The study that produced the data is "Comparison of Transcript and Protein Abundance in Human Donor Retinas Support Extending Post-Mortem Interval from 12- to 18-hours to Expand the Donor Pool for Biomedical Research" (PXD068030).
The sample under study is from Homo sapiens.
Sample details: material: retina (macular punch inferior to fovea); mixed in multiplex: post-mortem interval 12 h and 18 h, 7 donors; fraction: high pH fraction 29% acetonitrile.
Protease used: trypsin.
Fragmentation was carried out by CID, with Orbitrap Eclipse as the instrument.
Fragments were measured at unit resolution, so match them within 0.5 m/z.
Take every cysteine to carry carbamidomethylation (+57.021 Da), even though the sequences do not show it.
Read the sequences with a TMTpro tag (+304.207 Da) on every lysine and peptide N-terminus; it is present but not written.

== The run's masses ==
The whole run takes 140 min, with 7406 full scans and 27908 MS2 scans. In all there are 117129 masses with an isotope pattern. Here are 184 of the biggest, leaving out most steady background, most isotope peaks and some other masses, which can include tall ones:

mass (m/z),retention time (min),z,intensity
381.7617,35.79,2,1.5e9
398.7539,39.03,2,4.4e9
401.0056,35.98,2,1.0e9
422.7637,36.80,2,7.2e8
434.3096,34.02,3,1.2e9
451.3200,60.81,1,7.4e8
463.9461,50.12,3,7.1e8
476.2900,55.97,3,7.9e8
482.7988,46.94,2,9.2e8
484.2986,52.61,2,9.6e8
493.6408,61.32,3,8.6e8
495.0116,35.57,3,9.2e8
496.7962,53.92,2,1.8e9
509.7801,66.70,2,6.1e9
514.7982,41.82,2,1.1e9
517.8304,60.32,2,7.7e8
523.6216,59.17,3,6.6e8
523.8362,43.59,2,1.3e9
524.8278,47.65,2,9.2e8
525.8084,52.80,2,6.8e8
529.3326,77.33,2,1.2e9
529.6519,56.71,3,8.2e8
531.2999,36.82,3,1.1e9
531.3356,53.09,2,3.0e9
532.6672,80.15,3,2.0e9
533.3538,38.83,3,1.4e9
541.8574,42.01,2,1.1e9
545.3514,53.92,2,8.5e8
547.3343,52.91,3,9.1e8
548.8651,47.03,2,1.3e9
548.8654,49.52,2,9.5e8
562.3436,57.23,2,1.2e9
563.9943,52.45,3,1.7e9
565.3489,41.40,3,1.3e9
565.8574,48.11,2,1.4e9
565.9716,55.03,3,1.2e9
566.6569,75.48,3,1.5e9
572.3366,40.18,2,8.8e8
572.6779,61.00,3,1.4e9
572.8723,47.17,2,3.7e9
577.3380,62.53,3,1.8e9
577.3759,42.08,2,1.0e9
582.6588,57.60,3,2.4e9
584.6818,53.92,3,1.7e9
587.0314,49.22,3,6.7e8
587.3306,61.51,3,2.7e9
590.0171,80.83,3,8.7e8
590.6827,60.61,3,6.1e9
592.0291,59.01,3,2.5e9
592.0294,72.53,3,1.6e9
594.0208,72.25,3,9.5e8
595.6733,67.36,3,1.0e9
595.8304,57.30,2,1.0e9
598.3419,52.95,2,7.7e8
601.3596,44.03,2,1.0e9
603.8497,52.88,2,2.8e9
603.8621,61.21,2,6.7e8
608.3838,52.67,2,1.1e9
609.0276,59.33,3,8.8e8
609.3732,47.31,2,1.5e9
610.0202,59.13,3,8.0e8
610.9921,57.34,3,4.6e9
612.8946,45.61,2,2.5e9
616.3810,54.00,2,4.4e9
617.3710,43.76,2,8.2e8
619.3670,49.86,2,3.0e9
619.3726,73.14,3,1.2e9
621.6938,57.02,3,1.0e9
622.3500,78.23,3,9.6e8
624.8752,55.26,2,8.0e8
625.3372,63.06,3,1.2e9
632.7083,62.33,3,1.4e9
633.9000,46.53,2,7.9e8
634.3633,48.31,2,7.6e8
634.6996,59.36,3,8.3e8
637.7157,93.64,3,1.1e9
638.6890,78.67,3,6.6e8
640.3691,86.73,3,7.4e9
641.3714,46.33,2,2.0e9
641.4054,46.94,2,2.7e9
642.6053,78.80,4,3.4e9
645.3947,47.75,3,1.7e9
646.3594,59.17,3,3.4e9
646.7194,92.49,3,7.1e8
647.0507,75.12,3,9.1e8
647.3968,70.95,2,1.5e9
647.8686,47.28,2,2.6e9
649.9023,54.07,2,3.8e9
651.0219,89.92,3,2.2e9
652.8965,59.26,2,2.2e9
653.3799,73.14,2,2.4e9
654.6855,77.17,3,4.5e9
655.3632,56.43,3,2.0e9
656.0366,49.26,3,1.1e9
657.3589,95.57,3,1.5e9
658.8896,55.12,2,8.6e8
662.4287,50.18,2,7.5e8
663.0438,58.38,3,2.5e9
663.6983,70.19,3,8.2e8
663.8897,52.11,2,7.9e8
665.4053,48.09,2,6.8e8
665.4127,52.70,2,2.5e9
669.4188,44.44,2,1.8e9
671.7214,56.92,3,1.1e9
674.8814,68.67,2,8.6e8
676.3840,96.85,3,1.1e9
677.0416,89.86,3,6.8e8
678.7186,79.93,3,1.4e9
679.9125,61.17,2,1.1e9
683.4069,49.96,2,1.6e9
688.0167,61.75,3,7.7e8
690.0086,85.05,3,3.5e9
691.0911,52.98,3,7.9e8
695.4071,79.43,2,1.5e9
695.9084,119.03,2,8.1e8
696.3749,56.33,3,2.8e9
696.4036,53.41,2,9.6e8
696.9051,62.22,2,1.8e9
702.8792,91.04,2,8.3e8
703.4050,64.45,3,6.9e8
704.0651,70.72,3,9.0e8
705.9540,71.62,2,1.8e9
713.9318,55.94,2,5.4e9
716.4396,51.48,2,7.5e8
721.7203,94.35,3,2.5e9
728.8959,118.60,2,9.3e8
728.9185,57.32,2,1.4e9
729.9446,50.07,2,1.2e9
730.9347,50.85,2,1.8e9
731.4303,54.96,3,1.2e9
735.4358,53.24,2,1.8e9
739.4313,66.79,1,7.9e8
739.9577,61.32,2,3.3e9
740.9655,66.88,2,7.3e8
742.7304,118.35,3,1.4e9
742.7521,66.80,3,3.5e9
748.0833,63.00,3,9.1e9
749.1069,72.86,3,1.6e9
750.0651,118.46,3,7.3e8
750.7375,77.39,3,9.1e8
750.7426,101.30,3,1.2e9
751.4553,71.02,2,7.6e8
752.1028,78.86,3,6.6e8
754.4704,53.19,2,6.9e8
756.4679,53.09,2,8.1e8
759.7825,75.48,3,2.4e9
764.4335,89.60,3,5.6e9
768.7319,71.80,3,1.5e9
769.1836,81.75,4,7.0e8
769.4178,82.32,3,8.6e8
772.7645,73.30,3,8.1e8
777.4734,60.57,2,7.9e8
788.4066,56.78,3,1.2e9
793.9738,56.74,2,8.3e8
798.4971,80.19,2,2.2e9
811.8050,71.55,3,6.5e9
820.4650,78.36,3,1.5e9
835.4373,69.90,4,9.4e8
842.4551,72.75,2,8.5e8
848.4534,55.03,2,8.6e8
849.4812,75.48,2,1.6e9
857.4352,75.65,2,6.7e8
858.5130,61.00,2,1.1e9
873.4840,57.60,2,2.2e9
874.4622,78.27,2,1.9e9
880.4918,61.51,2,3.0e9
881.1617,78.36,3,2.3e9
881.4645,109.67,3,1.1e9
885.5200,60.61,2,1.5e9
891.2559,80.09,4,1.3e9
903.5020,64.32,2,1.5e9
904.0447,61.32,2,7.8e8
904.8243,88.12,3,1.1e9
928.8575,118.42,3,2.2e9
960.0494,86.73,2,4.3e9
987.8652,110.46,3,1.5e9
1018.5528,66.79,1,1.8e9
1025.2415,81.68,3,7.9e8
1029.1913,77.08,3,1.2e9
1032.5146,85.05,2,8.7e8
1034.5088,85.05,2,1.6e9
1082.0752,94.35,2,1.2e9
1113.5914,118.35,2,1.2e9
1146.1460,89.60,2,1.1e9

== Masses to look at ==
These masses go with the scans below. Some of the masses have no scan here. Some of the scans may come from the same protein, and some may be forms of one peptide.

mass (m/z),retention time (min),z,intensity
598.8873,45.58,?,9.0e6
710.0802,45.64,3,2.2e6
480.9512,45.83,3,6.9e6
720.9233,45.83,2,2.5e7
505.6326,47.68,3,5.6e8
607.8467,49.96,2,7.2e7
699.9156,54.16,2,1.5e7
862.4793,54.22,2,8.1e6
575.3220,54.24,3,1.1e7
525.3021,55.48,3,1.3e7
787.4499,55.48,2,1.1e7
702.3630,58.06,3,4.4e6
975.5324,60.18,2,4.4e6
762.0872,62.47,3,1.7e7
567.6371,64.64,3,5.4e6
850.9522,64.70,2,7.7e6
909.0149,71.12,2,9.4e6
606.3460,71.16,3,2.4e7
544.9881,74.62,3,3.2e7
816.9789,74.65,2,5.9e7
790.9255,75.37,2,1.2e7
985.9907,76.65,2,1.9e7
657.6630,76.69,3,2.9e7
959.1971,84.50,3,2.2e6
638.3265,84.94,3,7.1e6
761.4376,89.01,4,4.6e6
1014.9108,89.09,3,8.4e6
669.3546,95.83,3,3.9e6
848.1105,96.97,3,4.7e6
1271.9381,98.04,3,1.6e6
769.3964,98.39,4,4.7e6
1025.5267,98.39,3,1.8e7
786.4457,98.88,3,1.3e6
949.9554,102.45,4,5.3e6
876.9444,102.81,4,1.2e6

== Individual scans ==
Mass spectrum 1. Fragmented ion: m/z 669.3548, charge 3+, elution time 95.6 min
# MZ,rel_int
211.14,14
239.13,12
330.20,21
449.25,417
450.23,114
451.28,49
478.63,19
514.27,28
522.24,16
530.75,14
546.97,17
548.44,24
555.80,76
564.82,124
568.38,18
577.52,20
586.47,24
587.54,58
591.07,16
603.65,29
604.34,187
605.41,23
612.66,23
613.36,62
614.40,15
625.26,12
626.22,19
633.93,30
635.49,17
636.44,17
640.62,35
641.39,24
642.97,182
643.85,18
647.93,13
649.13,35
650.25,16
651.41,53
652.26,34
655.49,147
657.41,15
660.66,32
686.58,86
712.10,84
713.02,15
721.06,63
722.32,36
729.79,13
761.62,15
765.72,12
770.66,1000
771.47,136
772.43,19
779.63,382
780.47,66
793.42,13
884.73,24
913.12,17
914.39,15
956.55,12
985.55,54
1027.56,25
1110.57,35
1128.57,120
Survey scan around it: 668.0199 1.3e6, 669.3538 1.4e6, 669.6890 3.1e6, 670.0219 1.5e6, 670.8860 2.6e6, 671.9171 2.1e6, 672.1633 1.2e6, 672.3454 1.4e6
Sequences that fit:
- M[+15.9949]LDLYSQISSVPIGY: 90%
Protein: 4-aminobutyrate aminotransferase, mitochondrial (ABAT, P80404)
Matched peaks: y4 at 449.25 | y4 iso1 at 450.23 | y5 at 548.44 | b7²⁺ at 586.47 | b8-H2O²⁺ at 633.93 | b8²⁺ at 642.97 | b9²⁺ at 686.58 | b10-H2O²⁺ at 721.06 | y7 at 722.32 | b11-H2O²⁺ at 770.66 | b11²⁺ at 779.63 | b13²⁺ at 884.73

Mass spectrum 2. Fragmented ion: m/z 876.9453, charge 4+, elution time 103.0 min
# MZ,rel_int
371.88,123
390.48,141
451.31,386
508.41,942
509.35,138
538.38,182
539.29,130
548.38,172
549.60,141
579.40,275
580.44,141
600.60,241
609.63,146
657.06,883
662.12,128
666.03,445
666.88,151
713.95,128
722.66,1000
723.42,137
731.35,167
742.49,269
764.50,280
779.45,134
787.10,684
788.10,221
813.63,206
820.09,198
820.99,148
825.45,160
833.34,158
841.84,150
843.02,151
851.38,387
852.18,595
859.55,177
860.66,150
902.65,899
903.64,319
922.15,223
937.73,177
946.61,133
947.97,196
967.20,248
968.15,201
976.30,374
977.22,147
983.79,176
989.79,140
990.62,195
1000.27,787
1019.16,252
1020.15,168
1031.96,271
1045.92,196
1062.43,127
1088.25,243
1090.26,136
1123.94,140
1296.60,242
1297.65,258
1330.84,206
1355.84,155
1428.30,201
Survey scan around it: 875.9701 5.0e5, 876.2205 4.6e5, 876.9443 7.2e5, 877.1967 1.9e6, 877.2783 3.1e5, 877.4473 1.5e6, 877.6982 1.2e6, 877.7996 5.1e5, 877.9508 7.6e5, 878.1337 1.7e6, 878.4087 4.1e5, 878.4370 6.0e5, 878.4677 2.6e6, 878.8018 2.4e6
Sequences that fit:
- LMFEYQTLLEEPQYGENMEIYAGK: 90%
Protein: BRISC and BRCA1-A complex member 2 (BABAM2, Q9NXR7)
Matched peaks: y4²⁺ at 371.88 | y1 at 451.31 | y2 at 508.41 | y2 iso1 at 509.35 | y3 at 579.40 | y3 iso1 at 580.44 | b8²⁺ at 666.03 | b9²⁺ at 722.66 | y4 at 742.49 | b10²⁺ at 787.10 | b4 at 825.45 | y13²⁺ at 902.65 | y14²⁺ at 967.20 | y16²⁺ at 1088.25 | b8 at 1330.84

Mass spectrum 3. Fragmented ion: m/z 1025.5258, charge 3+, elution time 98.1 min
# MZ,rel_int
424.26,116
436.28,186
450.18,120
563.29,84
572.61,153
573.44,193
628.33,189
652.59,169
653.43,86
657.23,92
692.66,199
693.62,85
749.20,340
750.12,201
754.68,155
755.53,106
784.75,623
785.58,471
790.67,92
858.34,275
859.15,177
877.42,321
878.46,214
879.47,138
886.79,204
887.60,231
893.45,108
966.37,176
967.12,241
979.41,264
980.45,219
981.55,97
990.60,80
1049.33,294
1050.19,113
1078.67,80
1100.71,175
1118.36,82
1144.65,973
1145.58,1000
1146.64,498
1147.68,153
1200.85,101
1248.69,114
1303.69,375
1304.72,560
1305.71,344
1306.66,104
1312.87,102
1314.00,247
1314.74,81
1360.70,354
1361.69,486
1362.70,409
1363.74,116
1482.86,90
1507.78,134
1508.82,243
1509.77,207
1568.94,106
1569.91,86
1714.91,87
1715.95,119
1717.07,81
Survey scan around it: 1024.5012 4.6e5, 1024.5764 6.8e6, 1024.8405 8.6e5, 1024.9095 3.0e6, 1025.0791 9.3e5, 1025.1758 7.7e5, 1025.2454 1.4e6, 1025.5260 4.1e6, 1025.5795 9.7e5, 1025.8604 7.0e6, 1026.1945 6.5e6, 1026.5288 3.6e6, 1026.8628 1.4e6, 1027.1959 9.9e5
Sequences that fit:
- MPGTDAPGIPAALAFGPQVSDTLLDCR: 90%
Protein: Dynactin subunit 1 (DCTN1, Q14203)
Matched peaks: b1 at 436.28 | y3 at 450.18 | y4 at 563.29 | y11²⁺ at 652.59 | b13²⁺ at 749.20 | y13²⁺ at 754.68 | b14²⁺ at 784.75 | b15²⁺ at 858.34 | b6 at 877.42 | b6 iso1 at 878.46 | b16²⁺ at 886.79 | y18²⁺ at 966.37 | y8 at 979.41 | y9 at 1078.67 | b9 at 1144.65 | y11 at 1303.69 | b11 at 1312.87 | y12 at 1360.70 | b25-H2O²⁺ at 1361.69 | y13 at 1507.78 | b15 at 1714.91

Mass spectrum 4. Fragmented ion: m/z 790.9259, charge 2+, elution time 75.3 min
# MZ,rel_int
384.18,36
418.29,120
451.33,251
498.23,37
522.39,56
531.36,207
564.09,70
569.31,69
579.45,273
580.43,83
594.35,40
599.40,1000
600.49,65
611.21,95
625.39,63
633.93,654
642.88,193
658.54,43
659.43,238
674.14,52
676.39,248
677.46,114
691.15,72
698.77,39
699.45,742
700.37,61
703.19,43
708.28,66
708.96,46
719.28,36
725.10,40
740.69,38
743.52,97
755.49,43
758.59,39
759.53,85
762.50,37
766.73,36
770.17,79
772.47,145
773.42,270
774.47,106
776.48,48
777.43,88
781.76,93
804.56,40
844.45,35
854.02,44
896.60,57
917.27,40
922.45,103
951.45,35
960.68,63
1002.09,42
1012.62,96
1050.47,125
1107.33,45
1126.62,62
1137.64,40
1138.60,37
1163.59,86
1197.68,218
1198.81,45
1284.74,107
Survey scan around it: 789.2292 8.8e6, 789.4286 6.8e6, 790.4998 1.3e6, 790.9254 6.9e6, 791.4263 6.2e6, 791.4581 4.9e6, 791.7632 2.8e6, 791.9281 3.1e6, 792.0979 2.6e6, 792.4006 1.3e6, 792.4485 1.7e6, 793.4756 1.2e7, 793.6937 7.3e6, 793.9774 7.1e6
Sequences that fit:
- LIQQPQNASMF: 99%
Protein: 4-aminobutyrate aminotransferase, mitochondrial (ABAT, P80404)
Matched peaks: y3 at 384.18 | b1 at 418.29 | b2 at 531.36 | y5 at 569.31 | b3 at 659.43 | a4 at 759.53 | prec-H2O²⁺ at 781.76 | y8 at 922.45 | b6 at 1012.62 | y9 at 1050.47 | b7 at 1126.62 | y10 at 1163.59 | b8 at 1197.68 | b8 iso1 at 1198.81 | b9 at 1284.74

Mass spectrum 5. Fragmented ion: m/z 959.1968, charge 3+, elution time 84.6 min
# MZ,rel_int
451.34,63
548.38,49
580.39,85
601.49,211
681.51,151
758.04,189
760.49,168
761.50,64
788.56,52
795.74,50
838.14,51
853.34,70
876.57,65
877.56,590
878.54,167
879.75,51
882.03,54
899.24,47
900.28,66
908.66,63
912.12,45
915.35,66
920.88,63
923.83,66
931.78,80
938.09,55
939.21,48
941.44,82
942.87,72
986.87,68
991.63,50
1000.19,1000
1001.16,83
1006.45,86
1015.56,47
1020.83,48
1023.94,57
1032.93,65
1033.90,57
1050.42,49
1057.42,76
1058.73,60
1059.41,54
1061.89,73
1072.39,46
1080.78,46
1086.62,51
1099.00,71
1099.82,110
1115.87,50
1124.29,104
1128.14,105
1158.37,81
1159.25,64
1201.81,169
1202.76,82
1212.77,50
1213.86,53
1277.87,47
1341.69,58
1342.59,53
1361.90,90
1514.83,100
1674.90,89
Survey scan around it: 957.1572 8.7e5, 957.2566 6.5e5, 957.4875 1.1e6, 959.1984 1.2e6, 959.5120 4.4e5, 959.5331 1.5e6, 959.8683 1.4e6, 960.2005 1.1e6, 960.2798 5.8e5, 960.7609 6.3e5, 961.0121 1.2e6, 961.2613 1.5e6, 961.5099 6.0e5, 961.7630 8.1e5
Sequences that fit:
- AALSLPTNVEDVCPNIPSLEK: 99%
Protein: Ryanodine receptor 2 (RYR2, Q92736)
Matched peaks: y1 at 451.34 | y2 at 580.39 | y8²⁺ at 601.49 | y9²⁺ at 681.51 | b12²⁺ at 758.04 | b5 at 760.49 | b5 iso1 at 761.50 | y11²⁺ at 788.56 | b13²⁺ at 838.14 | y5 at 877.56 | y5 iso1 at 878.54 | b16²⁺ at 1000.19 | y16²⁺ at 1058.73 | y7-H2O at 1086.62 | y18²⁺ at 1158.37 | y8 at 1201.81 | y8 iso1 at 1202.76 | y9 at 1361.90 | b12 at 1514.83 | b13 at 1674.90

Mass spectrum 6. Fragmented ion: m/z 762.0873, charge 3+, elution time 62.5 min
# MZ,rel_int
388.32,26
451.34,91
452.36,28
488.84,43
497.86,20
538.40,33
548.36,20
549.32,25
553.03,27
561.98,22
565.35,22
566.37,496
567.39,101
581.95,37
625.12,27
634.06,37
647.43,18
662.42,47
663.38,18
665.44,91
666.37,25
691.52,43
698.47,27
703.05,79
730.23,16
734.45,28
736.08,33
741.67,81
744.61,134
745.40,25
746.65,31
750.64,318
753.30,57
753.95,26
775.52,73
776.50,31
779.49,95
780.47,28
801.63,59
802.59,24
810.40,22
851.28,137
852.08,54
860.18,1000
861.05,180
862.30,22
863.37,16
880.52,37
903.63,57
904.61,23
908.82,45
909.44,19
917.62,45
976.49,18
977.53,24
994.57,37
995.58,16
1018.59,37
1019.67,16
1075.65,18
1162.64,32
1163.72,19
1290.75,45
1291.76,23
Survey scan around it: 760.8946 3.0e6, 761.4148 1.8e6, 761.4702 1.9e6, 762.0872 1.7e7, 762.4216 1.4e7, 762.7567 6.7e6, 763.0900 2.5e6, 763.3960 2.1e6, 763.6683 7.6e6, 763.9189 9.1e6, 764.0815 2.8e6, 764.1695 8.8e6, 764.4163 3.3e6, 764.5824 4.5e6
Sequences that fit:
- MILIQDGSQNTNVDK: 99%
Protein: Far upstream element-binding protein 2 (KHSRP, Q92945)
Matched peaks: y1 at 451.34 | y1 iso1 at 452.36 | y6²⁺ at 497.86 | b7²⁺ at 538.40 | y7²⁺ at 561.98 | y2 at 566.37 | y2 iso1 at 567.39 | b8²⁺ at 581.95 | y9²⁺ at 634.06 | b3 at 662.42 | b3 iso1 at 663.38 | y3 at 665.44 | y3 iso1 at 666.37 | y10²⁺ at 691.52 | b10²⁺ at 703.05 | b11-H2O²⁺ at 744.61 | b4 at 775.52 | b4 iso1 at 776.50 | y4 at 779.49 | y4 iso1 at 780.47 | b12²⁺ at 810.40 | b13-H2O²⁺ at 851.28 | b13²⁺ at 860.18 | y5 at 880.52 | b5 at 903.63 | b5 iso1 at 904.61 | b14²⁺ at 917.62 | y6-NH3 at 977.53 | y6 at 994.57 | y6 iso1 at 995.58 | b6 at 1018.59 | b6 iso1 at 1019.67 | b7 at 1075.65 | b8 at 1162.64 | b8 iso1 at 1163.72 | b9 at 1290.75 | b9 iso1 at 1291.76

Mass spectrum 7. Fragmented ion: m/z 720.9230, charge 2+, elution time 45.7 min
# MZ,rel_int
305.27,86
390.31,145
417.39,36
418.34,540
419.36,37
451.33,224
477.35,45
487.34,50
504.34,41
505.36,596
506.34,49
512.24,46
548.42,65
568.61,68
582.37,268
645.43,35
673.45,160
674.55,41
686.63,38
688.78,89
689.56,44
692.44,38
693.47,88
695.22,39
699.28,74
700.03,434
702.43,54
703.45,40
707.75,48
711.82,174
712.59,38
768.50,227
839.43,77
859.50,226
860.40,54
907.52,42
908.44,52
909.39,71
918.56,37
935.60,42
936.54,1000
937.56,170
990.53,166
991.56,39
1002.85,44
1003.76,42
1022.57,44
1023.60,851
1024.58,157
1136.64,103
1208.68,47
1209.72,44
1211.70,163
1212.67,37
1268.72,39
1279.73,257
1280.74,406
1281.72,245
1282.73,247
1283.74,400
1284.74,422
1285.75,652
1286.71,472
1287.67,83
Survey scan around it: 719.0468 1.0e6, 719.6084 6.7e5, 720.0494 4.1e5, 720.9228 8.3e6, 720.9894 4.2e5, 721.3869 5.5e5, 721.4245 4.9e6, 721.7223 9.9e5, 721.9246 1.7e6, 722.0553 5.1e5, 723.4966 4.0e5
Sequences that fit:
- LSPAGEMK: 99%
Protein: Bcl-2-like protein 13 (BCL2L13, Q9BXK5)
Matched peaks: a1 at 390.31 | b1 at 418.34 | b1 iso1 at 419.36 | y1 at 451.33 | a2 at 477.35 | b2-H2O at 487.34 | b2 at 505.36 | b2 iso1 at 506.34 | y2 at 582.37 | a4 at 645.43 | b4 at 673.45 | b4 iso1 at 674.55 | y3-H2O at 693.47 | a5 at 702.43 | prec-H2O²⁺ at 711.82 | y4 at 768.50 | y5 at 839.43 | b6 at 859.50 | b6 iso1 at 860.40 | y6-H2O at 918.56 | y6 at 936.54 | y6 iso1 at 937.56 | b7 at 990.53 | b7 iso1 at 991.56 | y7 at 1023.60 | y7 iso1 at 1024.58

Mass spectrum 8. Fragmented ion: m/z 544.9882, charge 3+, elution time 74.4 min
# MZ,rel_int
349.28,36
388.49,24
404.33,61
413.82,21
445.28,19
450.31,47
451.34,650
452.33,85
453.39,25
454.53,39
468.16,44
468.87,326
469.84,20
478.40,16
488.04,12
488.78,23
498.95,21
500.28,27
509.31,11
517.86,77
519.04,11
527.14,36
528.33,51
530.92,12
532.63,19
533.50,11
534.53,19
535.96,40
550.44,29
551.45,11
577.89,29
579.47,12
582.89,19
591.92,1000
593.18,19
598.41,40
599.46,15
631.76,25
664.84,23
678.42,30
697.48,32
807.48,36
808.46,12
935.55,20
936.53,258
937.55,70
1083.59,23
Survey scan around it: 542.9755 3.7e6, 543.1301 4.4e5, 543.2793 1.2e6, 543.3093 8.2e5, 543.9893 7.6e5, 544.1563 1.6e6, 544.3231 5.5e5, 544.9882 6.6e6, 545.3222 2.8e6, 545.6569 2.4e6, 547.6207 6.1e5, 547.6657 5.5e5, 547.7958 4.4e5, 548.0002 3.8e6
Sequences that fit:
- YPLEEFVK: 99%
Protein: 4-aminobutyrate aminotransferase, mitochondrial (ABAT, P80404)
Matched peaks: y3²⁺ at 349.28 | b4²⁺ at 404.33 | y4²⁺ at 413.82 | y1 at 451.34 | y1 iso1 at 452.33 | b1 at 468.16 | b5²⁺ at 468.87 | y2 at 550.44 | y2 iso1 at 551.45 | b7²⁺ at 591.92 | b3 at 678.42 | y3 at 697.48 | b4 at 807.48 | b4 iso1 at 808.46 | b5 at 936.53 | b6 at 1083.59

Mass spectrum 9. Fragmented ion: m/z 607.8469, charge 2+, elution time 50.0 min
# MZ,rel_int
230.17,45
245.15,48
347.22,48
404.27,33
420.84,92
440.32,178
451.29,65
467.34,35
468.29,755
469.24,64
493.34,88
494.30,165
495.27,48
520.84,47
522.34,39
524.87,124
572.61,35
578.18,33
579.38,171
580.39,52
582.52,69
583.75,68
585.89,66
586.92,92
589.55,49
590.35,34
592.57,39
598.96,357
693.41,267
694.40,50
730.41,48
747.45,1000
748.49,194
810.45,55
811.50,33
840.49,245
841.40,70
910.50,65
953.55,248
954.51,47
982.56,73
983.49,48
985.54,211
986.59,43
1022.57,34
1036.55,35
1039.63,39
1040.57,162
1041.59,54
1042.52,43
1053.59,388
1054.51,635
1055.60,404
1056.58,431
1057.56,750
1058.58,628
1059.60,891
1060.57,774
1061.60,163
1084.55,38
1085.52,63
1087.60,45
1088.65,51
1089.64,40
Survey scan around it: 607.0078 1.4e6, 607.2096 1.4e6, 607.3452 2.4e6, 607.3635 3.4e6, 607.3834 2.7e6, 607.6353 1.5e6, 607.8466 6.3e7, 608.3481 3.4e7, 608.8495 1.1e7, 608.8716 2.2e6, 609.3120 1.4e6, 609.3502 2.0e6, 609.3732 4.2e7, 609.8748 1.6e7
Sequences that fit:
- YPQFISR: 98%
Protein: 4-aminobutyrate aminotransferase, mitochondrial (ABAT, P80404)
Matched peaks: y2-NH3 at 245.15 | a1 at 440.32 | b1 at 468.29 | b1 iso1 at 469.24 | y4 at 522.34 | prec-H2O²⁺ at 598.96 | b3 at 693.41 | b3 iso1 at 694.40 | y6-NH3 at 730.41 | y6 at 747.45 | y6 iso1 at 748.49 | b4 at 840.49 | b4 iso1 at 841.40 | b5 at 953.55 | b5 iso1 at 954.51 | b6-H2O at 1022.57 | b6 at 1040.57 | b6 iso1 at 1041.59

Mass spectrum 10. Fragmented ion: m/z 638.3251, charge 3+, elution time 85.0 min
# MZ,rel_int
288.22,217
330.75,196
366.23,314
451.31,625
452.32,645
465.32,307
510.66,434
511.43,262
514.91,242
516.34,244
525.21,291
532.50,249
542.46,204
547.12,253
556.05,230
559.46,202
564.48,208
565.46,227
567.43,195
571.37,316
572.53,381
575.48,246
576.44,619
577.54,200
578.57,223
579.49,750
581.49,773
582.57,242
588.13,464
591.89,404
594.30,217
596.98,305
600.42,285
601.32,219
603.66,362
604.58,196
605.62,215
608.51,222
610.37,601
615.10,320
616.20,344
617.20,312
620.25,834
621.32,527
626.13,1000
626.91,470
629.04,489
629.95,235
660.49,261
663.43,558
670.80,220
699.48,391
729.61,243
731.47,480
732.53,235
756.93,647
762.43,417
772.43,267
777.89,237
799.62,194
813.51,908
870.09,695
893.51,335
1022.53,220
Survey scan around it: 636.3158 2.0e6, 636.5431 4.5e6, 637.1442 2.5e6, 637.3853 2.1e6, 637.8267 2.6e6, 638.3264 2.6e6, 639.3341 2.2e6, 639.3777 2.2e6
Sequences that fit:
- VQQACEMVM[+15.9949]DILR: 90%
Protein: Far upstream element-binding protein 2 (KHSRP, Q92945)
Matched peaks: y2 at 288.22 | b6²⁺ at 510.66 | y4 at 516.34 | b2 at 532.50 | b7-H2O²⁺ at 567.43 | b7²⁺ at 576.44 | y9²⁺ at 591.89 | b8²⁺ at 626.13 | b3 at 660.49 | y5 at 663.43 | b9²⁺ at 699.48 | b4 at 731.47 | b4 iso1 at 732.53 | b10²⁺ at 756.93 | y6 at 762.43 | b11²⁺ at 813.51 | b12²⁺ at 870.09 | y7 at 893.51 | y8 at 1022.53

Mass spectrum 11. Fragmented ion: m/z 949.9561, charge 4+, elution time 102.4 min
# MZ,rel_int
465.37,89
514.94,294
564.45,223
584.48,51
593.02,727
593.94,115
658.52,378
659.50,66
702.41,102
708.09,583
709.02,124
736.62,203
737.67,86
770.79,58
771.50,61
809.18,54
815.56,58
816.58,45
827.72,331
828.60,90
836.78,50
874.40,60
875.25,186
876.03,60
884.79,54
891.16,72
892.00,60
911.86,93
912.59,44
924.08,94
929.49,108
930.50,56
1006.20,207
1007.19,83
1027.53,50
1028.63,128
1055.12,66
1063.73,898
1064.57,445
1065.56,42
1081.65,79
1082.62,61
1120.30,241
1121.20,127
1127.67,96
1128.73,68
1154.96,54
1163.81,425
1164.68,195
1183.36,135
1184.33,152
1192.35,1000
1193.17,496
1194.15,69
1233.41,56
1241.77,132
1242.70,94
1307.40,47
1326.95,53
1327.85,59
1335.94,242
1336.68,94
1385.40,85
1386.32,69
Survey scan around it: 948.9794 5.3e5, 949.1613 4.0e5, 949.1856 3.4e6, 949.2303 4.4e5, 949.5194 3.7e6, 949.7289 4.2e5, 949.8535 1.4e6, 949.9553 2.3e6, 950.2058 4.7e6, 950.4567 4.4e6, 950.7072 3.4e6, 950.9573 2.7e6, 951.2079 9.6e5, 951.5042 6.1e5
Sequences that fit:
- YAYLNVVGMVGSIDNDFCGTDMTIGTDSALHR: 99%
Protein: ATP-dependent 6-phosphofructokinase, platelet type (PFKP, Q01813)
Matched peaks: b5²⁺ at 465.37 | b6²⁺ at 514.94 | b7²⁺ at 564.45 | b8²⁺ at 593.02 | b3 at 702.41 | b10²⁺ at 708.09 | b11²⁺ at 736.62 | b4 at 815.56 | b5-NH3 at 912.59 | y26³⁺ at 924.08 | b5 at 929.49 | b5 iso1 at 930.50 | y18²⁺ at 1006.20 | b6 at 1028.63 | y19²⁺ at 1063.73 | y20²⁺ at 1120.30 | b7 at 1127.67 | b7 iso1 at 1128.73 | y21²⁺ at 1163.81 | y22²⁺ at 1192.35 | y23²⁺ at 1241.77 | y24²⁺ at 1307.40 | y25²⁺ at 1335.94 | y26²⁺ at 1385.40

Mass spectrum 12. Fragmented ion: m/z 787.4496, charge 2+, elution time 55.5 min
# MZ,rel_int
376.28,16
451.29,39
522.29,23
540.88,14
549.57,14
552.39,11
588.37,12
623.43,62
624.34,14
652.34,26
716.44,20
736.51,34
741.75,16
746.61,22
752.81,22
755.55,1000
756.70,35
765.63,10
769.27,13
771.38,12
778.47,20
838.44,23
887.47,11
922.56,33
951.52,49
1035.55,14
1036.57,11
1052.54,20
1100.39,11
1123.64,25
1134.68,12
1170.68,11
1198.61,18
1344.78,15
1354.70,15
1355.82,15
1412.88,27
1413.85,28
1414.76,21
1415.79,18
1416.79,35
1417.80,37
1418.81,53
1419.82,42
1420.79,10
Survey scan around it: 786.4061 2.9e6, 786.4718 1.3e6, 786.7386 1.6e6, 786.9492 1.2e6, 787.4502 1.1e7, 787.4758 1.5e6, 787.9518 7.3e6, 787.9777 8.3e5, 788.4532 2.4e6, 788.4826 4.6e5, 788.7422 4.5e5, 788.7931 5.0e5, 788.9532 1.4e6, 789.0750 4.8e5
Sequences that fit:
- AM[+15.9949]EWITAK: 99%
Protein: ATP-dependent 6-phosphofructokinase, platelet type (PFKP, Q01813)
Matched peaks: b1 at 376.28 | y1 at 451.29 | y2 at 522.29 | y3 at 623.43 | b3 at 652.34 | y4 at 736.51 | b4 at 838.44 | y5 at 922.56 | b5 at 951.52 | b6 at 1052.54 | b7 at 1123.64

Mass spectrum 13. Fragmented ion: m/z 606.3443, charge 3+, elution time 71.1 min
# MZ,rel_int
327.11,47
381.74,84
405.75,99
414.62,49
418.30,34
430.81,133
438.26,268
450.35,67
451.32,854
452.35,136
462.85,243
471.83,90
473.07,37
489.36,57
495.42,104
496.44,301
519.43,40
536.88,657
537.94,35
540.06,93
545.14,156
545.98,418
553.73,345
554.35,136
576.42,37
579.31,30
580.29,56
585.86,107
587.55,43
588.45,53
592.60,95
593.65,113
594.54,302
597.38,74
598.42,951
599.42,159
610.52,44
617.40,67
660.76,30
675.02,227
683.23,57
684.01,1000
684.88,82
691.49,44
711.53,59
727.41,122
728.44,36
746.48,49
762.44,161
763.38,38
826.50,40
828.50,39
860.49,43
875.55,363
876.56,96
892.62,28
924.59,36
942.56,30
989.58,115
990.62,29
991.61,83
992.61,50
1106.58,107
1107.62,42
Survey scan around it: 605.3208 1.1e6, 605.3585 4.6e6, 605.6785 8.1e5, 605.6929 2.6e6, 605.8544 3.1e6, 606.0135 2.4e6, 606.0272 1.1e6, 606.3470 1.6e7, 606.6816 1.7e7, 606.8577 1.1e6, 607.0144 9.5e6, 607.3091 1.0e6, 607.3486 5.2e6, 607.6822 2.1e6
Sequences that fit:
- LAQENMDLFK: 99%
Protein: Catenin alpha-1 (CTNNA1, P35221)
Matched peaks: b1 at 418.30 | b5²⁺ at 430.81 | y1 at 451.32 | y1 iso1 at 452.35 | b2 at 489.36 | b6²⁺ at 496.44 | b7²⁺ at 553.73 | y2 at 598.42 | b8²⁺ at 610.52 | b3 at 617.40 | b9-H2O²⁺ at 675.02 | b9²⁺ at 684.01 | y3 at 711.53 | b4 at 746.48 | y4 at 826.50 | b5 at 860.49 | b6 at 991.61 | b6 iso1 at 992.61 | b7 at 1106.58 | b7 iso1 at 1107.62

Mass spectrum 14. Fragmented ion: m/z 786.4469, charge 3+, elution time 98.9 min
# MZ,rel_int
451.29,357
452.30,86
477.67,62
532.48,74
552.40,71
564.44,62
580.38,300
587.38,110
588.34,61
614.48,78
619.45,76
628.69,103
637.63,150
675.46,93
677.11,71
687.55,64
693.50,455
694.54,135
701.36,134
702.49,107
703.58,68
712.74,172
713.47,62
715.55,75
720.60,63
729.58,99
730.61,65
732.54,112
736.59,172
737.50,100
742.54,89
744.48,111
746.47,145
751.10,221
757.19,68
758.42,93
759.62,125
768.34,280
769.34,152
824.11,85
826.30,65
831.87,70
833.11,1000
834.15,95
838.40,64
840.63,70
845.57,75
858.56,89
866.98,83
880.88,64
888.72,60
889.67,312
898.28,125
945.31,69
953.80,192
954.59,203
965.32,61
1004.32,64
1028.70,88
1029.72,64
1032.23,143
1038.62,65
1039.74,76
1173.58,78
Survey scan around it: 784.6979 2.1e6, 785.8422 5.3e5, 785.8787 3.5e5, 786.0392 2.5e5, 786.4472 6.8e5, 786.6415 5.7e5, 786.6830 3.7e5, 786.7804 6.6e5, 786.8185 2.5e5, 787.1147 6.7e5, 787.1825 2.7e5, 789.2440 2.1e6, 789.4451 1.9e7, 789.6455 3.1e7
Sequences that fit:
- VLAASVEQATENFLEK: 99%
Protein: Catenin alpha-1 (CTNNA1, P35221)
Matched peaks: y1 at 451.29 | y1 iso1 at 452.30 | y2 at 580.38 | b9²⁺ at 587.38 | y3-H2O at 675.46 | y3 at 693.50 | y3 iso1 at 694.54 | b5 at 746.47 | b12²⁺ at 759.62 | b13-H2O²⁺ at 824.11 | b13²⁺ at 833.11 | y4 at 840.63 | b6 at 845.57 | b14²⁺ at 889.67 | y5 at 954.59 | b9 at 1173.58

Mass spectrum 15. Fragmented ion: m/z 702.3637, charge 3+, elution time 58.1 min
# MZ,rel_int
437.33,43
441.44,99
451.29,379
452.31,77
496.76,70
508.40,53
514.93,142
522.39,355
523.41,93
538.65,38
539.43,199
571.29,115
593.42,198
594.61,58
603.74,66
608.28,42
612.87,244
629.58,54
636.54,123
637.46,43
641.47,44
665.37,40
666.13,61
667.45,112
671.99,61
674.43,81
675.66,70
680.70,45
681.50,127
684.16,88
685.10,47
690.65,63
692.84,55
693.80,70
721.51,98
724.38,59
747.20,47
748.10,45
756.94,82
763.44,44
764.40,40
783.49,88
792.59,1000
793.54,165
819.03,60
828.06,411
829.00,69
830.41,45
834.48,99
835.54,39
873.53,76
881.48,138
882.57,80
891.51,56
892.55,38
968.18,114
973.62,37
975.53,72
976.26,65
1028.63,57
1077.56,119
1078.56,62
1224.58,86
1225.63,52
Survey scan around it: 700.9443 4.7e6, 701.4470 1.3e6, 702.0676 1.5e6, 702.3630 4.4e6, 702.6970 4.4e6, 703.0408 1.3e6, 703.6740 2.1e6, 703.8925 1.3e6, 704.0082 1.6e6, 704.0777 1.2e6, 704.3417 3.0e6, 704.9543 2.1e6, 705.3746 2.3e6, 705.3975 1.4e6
Sequences that fit:
- NWSAAGN[+0.9840]AFCQAAK: 80%
- N[+0.9840]WSAAGNAFCQAAK: 15%
Protein: Beta-soluble NSF attachment protein (NAPB, Q9H115)
Matched peaks (first sequence): y5²⁺ at 441.44 | y1 at 451.29 | y1 iso1 at 452.31 | y6²⁺ at 514.93 | y2 at 522.39 | y2 iso1 at 523.41 | b8²⁺ at 539.43 | y3 at 593.42 | y3 iso1 at 594.61 | b9²⁺ at 612.87 | y9²⁺ at 636.54 | y10²⁺ at 671.99 | b3-H2O at 674.43 | b10²⁺ at 692.84 | y4 at 721.51 | b11²⁺ at 756.94 | b4 at 763.44 | b12-H2O²⁺ at 783.49 | b12²⁺ at 792.59 | b13²⁺ at 828.06 | b5 at 834.48 | b5 iso1 at 835.54 | b6-H2O at 873.53 | y5 at 881.48 | y5 iso1 at 882.57 | b6 at 891.51 | b6 iso1 at 892.55 | y6 at 1028.63 | b8 at 1077.56 | b8 iso1 at 1078.56 | b9 at 1224.58 | b9 iso1 at 1225.63

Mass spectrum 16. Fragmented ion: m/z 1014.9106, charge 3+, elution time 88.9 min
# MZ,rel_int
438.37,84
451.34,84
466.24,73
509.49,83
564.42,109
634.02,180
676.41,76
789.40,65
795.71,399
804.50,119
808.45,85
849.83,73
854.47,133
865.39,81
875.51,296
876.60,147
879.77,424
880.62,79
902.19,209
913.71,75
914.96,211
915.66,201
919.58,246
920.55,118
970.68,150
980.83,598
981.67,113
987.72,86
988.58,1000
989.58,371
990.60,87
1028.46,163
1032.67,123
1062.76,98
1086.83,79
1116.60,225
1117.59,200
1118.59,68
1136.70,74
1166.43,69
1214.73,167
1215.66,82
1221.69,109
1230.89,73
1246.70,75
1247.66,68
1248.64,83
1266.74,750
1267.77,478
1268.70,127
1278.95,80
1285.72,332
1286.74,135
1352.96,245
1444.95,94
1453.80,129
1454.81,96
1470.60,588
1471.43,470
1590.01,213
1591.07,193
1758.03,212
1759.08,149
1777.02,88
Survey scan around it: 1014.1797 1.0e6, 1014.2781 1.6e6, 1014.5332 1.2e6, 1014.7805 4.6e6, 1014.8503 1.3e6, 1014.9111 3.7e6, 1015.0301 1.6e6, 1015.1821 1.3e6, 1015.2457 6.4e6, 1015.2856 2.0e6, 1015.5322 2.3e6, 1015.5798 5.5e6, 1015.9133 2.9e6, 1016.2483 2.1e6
Sequences that fit:
- ELQEALPEAPAPLLPHITATSLLGTR: 90%
Protein: Bcl-2-like protein 13 (BCL2L13, Q9BXK5)
Matched peaks: b5²⁺ at 438.37 | y12²⁺ at 634.02 | y15²⁺ at 795.71 | b4 at 804.50 | b5 at 875.51 | b5 iso1 at 876.60 | y17²⁺ at 879.77 | y18²⁺ at 914.96 | y9 at 919.58 | y9 iso1 at 920.55 | y19-H2O²⁺ or b6-H2O at 970.68 | b6 at 988.58 | b6 iso1 at 989.58 | y20²⁺ at 1028.46 | y10 at 1032.67 | b17²⁺ at 1062.76 | b8 at 1214.73 | b8 iso1 at 1215.66 | y24²⁺ or y12-H2O at 1248.64 | y12 at 1266.74 | y12 iso1 at 1267.77 | b9 at 1285.72 | b9 iso1 at 1286.74 | b11 at 1453.80 | b11 iso1 at 1454.81 | y15 at 1590.01 | y15 iso1 at 1591.07 | y17 at 1758.03 | y17 iso1 at 1759.08 | b14 at 1777.02

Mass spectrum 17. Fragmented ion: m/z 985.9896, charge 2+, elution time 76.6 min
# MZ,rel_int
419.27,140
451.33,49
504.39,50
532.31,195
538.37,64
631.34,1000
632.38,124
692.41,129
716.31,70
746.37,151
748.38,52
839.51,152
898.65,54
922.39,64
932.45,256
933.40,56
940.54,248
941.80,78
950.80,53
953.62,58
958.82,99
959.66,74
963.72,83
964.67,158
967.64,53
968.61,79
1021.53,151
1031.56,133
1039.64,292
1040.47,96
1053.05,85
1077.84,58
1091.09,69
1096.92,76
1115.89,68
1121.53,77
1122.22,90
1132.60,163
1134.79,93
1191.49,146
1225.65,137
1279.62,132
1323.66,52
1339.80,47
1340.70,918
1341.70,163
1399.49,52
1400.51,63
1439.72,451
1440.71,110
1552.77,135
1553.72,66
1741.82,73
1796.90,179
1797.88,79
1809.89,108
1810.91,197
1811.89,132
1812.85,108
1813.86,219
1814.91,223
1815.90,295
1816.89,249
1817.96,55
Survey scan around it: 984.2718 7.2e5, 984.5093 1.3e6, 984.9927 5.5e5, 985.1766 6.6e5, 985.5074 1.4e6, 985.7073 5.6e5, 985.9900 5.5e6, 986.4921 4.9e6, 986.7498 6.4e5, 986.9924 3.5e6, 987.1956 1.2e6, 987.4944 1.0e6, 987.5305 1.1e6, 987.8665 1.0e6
Sequences that fit:
- NICFTVWDVGGQDR: 99%
Protein: ADP-ribosylation factor 4 (ARF4, P18085)
Matched peaks: b1 at 419.27 | a2 at 504.39 | y5 or b2 at 532.31 | y6 at 631.34 | y6 iso1 at 632.38 | b3 at 692.41 | y7 at 746.37 | b4 at 839.51 | b5-H2O at 922.39 | y8 at 932.45 | y8 iso1 at 933.40 | b5 at 940.54 | b6-H2O at 1021.53 | y9 at 1031.56 | b6 at 1039.64 | b6 iso1 at 1040.47 | y10 at 1132.60 | b7 at 1225.65 | y11 at 1279.62 | b8-NH3 at 1323.66 | b8 at 1340.70 | b8 iso1 at 1341.70 | y12 at 1439.72 | y12 iso1 at 1440.71 | y13 at 1552.77 | b13 at 1796.90 | b13 iso1 at 1797.88

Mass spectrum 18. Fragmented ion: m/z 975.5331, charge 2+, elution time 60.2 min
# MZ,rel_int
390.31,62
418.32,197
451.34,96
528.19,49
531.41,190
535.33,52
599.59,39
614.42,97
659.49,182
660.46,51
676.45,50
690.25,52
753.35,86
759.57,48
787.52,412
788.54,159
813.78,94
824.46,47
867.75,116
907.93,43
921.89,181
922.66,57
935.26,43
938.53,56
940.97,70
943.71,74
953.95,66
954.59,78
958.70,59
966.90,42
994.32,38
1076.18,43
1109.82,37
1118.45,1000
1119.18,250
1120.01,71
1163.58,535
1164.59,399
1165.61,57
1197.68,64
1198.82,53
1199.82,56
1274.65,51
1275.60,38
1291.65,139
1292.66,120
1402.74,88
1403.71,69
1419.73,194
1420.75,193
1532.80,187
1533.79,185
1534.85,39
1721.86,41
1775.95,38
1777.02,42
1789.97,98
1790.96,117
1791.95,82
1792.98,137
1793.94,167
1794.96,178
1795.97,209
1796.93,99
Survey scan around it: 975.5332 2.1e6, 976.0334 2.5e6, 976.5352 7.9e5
Compared with scan 4, this peptide measures about 369.21 Da heavier. Recurring here: that scan's b1, b2, b3 and b8. Shifted by that mass: that scan's y3 to 753.35 (y6 here), y5 to 938.53 (y8 here), y8 to 1291.65 (y11 here), y9 to 1419.73 (y12 here), y10 to 1532.80 (y13 here).
Sequences that fit:
- LIQQPQNASMFVNR: 99%
Protein: 4-aminobutyrate aminotransferase, mitochondrial (ABAT, P80404)
Matched peaks: a1 at 390.31 | b1 at 418.32 | b2 at 531.41 | y4 at 535.33 | b3 at 659.49 | b3 iso1 at 660.46 | y6 at 753.35 | a4 at 759.57 | b4 at 787.52 | b4 iso1 at 788.54 | y7 at 824.46 | y8 at 938.53 | y10 at 1163.58 | y10 iso1 at 1164.59 | b8 at 1197.68 | b8 iso1 at 1198.82 | y11-NH3 at 1274.65 | y11-NH3 iso1 at 1275.60 | y11 at 1291.65 | y11 iso1 at 1292.66 | y12-NH3 at 1402.74 | y12-NH3 iso1 at 1403.71 | y12 at 1419.73 | y12 iso1 at 1420.75 | y13 at 1532.80 | y13 iso1 at 1533.79 | b13 at 1775.95 | b13 iso1 at 1777.02

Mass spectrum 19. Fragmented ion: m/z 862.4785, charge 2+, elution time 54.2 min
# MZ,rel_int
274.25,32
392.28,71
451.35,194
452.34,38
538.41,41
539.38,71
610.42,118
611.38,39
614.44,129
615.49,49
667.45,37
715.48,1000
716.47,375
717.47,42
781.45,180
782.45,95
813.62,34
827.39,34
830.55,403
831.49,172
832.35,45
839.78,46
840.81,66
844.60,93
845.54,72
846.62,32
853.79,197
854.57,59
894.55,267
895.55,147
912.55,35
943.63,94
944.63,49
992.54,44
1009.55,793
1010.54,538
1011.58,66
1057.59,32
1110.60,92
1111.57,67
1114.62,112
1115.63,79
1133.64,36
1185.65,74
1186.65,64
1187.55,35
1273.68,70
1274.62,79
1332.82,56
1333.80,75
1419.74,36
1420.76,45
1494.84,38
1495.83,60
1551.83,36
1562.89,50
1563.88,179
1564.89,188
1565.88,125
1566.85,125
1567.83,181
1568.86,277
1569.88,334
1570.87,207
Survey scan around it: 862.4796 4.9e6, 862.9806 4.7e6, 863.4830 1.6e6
Sequences that fit:
- SFAGNLN[+0.9840]TYK: 99%
Protein: ATP-dependent 6-phosphofructokinase, platelet type (PFKP, Q01813)
Matched peaks: b1 at 392.28 | y1 at 451.35 | y1 iso1 at 452.34 | b2 at 539.38 | b3 at 610.42 | b3 iso1 at 611.38 | y2 at 614.44 | y2 iso1 at 615.49 | b4 at 667.45 | y3 at 715.48 | y3 iso1 at 716.47 | b5 at 781.45 | b5 iso1 at 782.45 | y4 at 830.55 | y4 iso1 at 831.49 | prec-H2O²⁺ at 853.79 | b6 at 894.55 | b6 iso1 at 895.55 | y5 at 943.63 | y5 iso1 at 944.63 | b7-NH3 at 992.54 | b7 at 1009.55 | b7 iso1 at 1010.54 | y6 at 1057.59 | b8 at 1110.60 | b8 iso1 at 1111.57 | y7 at 1114.62 | y7 iso1 at 1115.63 | y8 at 1185.65 | y8 iso1 at 1186.65 | b9 at 1273.68 | y9 at 1332.82

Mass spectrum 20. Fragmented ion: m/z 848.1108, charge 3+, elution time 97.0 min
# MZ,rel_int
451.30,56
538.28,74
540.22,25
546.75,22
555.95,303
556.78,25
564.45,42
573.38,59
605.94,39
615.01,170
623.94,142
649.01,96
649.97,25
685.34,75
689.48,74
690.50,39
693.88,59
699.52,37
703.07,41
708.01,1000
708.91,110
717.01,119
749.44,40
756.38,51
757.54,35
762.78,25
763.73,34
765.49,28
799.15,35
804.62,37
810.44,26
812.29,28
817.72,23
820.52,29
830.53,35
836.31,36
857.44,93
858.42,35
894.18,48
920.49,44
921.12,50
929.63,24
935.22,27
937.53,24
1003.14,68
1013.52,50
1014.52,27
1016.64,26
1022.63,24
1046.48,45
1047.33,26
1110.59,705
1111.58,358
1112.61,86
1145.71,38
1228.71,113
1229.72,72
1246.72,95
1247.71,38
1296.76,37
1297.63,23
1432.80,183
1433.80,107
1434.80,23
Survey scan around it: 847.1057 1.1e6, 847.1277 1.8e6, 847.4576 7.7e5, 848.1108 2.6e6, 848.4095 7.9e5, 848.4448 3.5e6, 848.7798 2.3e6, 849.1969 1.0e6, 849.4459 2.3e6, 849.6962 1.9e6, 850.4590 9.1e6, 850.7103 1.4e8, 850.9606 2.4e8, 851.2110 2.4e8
Sequences that fit:
- LLGTPTEETWPGVTAFSEFR: 99%
Protein: Cyclin-dependent kinase 18 (CDK18, Q07002)
Matched peaks: y3 at 451.30 | y4 at 538.28 | y10²⁺ at 555.95 | b9²⁺ at 623.94 | y11²⁺ at 649.01 | y5 at 685.34 | b4 at 689.48 | b4 iso1 at 690.50 | y12²⁺ at 699.52 | b10-H2O²⁺ at 708.01 | b10²⁺ at 717.01 | y6 at 756.38 | b11²⁺ at 765.49 | y7 at 857.44 | y7 iso1 at 858.42 | b14²⁺ at 894.18 | b15²⁺ at 929.63 | b16²⁺ at 1003.14 | y9 at 1013.52 | y9 iso1 at 1014.52 | b7 at 1016.64 | y10 at 1110.59 | y10 iso1 at 1111.58 | b8 at 1145.71 | b9-H2O at 1228.71 | b9-H2O iso1 at 1229.72 | b9 at 1246.72 | b9 iso1 at 1247.71 | y11 at 1296.76 | y11 iso1 at 1297.63 | b10 at 1432.80 | b10 iso1 at 1433.80

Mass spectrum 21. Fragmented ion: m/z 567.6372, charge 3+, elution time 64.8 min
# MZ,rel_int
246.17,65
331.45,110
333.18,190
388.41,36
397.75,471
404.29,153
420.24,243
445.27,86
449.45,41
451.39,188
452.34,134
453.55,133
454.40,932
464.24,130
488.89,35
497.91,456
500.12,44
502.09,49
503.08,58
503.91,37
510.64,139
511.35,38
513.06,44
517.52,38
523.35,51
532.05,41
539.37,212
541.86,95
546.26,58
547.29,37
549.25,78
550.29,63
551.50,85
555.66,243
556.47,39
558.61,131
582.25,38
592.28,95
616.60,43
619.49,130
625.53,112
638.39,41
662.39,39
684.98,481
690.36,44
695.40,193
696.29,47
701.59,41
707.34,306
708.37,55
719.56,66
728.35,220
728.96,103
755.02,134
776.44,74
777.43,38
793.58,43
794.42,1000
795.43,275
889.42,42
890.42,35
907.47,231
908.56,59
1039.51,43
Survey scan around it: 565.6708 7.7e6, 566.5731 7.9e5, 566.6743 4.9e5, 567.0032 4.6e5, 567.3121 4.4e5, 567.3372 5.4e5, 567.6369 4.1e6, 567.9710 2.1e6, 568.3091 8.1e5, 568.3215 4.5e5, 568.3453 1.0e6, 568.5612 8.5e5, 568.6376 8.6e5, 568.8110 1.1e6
Sequences that fit:
- FVSGVLSDQMSAR: 99%
Protein: Glucose-6-phosphate exchanger SLC37A4 (SLC37A4, O43826)
Matched peaks: y2 at 246.17 | y3 at 333.18 | y7²⁺ at 397.75 | b6-H2O²⁺ or y8-H2O²⁺ at 445.27 | y8²⁺ or b6²⁺ at 454.40 | y4 at 464.24 | b7-H2O²⁺ at 488.89 | b7²⁺ at 497.91 | b2 at 551.50 | b8²⁺ at 555.66 | y5 at 592.28 | b9²⁺ at 619.49 | y12²⁺ at 625.53 | b3 at 638.39 | b10²⁺ at 684.98 | b4 at 695.40 | b4 iso1 at 696.29 | y6 at 707.34 | y6 iso1 at 708.37 | b11²⁺ at 728.35 | b12-H2O²⁺ at 755.02 | y7 or b5 at 794.42 | y8 at 907.47 | y8 iso1 at 908.56

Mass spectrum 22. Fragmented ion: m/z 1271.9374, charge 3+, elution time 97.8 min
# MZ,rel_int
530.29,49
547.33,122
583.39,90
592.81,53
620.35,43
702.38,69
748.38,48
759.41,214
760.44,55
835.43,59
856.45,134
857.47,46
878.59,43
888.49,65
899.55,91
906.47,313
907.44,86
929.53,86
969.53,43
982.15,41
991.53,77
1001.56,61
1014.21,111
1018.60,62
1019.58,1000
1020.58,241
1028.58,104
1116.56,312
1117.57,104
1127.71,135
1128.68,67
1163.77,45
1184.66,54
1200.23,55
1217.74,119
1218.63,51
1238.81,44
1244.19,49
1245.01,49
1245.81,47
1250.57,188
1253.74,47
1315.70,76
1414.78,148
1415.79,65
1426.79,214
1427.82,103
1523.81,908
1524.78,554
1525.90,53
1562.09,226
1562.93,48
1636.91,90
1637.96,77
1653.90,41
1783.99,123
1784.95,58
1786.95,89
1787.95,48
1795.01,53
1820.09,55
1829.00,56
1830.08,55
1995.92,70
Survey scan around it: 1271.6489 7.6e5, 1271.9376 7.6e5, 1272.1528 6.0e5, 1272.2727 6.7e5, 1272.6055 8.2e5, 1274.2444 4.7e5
Sequences that fit:
- YAYLNVVGMVGSIDNDFCGTDM[+15.9949]TIGTDSALHR at M+1: 90%
Protein: ATP-dependent 6-phosphofructokinase, platelet type (PFKP, Q01813)
Matched peaks: y5 at 583.39 | b3 at 702.38 | y8 at 856.45 | y8 iso1 at 857.47 | y16²⁺ at 899.55 | b5 at 929.53 | y9 at 969.53 | y18²⁺ at 1014.21 | b6 at 1028.58 | b7 at 1127.71 | b7 iso1 at 1128.68 | b8 at 1184.66 | y22²⁺ at 1200.23 | y11 at 1217.74 | y11 iso1 at 1218.63 | b9 at 1315.70 | b10 at 1414.78 | b10 iso1 at 1415.79 | b13-H2O at 1653.90 | b14 at 1786.95 | b14 iso1 at 1787.95 | b31²⁺ at 1820.09

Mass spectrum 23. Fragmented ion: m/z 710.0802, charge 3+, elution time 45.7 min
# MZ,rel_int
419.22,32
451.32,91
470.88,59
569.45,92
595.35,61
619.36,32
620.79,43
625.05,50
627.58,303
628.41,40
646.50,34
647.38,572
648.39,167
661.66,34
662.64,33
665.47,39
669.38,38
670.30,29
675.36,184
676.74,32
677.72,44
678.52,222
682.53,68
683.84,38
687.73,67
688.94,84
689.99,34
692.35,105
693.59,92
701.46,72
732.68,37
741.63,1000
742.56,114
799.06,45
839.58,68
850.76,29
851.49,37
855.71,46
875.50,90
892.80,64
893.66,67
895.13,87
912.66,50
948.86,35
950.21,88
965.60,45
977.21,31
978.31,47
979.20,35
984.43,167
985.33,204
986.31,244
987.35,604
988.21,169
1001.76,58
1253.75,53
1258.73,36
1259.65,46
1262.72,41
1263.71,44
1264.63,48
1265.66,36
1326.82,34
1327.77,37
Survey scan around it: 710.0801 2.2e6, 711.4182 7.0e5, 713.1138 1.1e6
Sequences that fit:
- NLDPMPSEGKK: 99%
Protein: Glucose-6-phosphate exchanger SLC37A4 (SLC37A4, O43826)
Matched peaks: b1 at 419.22 | y1 at 451.32 | a3 at 619.36 | y6²⁺ at 627.58 | b3 at 647.38 | b3 iso1 at 648.39 | y8²⁺ at 741.63 | y9²⁺ at 799.06 | b10²⁺ at 839.58 | y10²⁺ at 855.71 | b5 at 875.50 | y6 at 1253.75

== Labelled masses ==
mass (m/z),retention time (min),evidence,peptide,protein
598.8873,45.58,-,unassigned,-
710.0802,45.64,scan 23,NLDPMPSEGKK,SLC37A4
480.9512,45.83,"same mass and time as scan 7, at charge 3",LSPAGEMK,BCL2L13
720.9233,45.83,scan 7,LSPAGEMK,BCL2L13
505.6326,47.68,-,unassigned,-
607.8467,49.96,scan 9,YPQFISR,ABAT
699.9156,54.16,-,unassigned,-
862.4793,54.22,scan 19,SFAGNLN[+0.9840]TYK,PFKP
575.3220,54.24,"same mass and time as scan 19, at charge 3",SFAGNLN[+0.9840]TYK,PFKP
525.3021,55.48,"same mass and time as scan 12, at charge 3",AM[+15.9949]EWITAK,PFKP
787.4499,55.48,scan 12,AM[+15.9949]EWITAK,PFKP
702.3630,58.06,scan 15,NWSAAGN[+0.9840]AFCQAAK (site uncertain),NAPB
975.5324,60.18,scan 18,LIQQPQNASMFVNR,ABAT
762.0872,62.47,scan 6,MILIQDGSQNTNVDK,KHSRP
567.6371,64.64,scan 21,FVSGVLSDQMSAR,SLC37A4
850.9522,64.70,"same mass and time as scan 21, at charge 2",FVSGVLSDQMSAR,SLC37A4
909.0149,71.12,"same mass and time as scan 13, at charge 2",LAQENMDLFK,CTNNA1
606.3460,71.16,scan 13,LAQENMDLFK,CTNNA1
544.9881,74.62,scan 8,YPLEEFVK,ABAT
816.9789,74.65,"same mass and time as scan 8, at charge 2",YPLEEFVK,ABAT
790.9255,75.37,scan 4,LIQQPQNASMF,ABAT
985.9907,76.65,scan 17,NICFTVWDVGGQDR,ARF4
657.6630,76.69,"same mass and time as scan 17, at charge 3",NICFTVWDVGGQDR,ARF4
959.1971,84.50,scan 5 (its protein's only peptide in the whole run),AALSLPTNVEDVCPNIPSLEK,RYR2 (rests on one peptide)
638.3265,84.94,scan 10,VQQACEMVM[+15.9949]DILR,KHSRP
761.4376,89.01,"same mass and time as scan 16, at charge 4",ELQEALPEAPAPLLPHITATSLLGTR,BCL2L13
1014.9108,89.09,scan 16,ELQEALPEAPAPLLPHITATSLLGTR,BCL2L13
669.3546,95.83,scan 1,M[+15.9949]LDLYSQISSVPIGY,ABAT
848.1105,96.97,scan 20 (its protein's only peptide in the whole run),LLGTPTEETWPGVTAFSEFR,CDK18 (rests on one peptide)
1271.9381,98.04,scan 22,YAYLNVVGMVGSIDNDFCGTDM[+15.9949]TIGTDSALHR at M+1,PFKP
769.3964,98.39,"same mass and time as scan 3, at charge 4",MPGTDAPGIPAALAFGPQVSDTLLDCR,DCTN1
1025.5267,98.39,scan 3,MPGTDAPGIPAALAFGPQVSDTLLDCR,DCTN1
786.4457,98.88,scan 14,VLAASVEQATENFLEK,CTNNA1
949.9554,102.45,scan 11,YAYLNVVGMVGSIDNDFCGTDMTIGTDSALHR,PFKP
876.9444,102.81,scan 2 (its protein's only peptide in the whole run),LMFEYQTLLEEPQYGENMEIYAGK,BABAM2 (rests on one peptide)

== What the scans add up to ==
- Scans 1, 4, 8, 9 and 18: 5 peptides of 4-aminobutyrate aminotransferase, mitochondrial (ABAT, P80404). These scans cover residues 93-107, 115-128, 253-260 and 426-432 of its 500 residues.
- Scans 6 and 10: 2 peptides of Far upstream element-binding protein 2 (KHSRP, Q92945). These scans cover residues 267-281 and 292-304 of its 711 residues.
- Scans 7 and 16: 2 peptides of Bcl-2-like protein 13 (BCL2L13, Q9BXK5). These scans cover residues 333-358 and 443-450 of its 485 residues.
- Scans 11, 12, 19 and 22: 3 peptides of ATP-dependent 6-phosphofructokinase, platelet type (PFKP, Q01813). These scans cover residues 162-193, 386-395 and 693-700 of its 784 residues.
- Scans 13 and 14: 2 peptides of Catenin alpha-1 (CTNNA1, P35221). These scans cover residues 60-75 and 479-488 of its 906 residues.
- Scans 21 and 23: 2 peptides of Glucose-6-phosphate exchanger SLC37A4 (SLC37A4, O43826). These scans cover residues 65-77 and 198-208 of its 429 residues.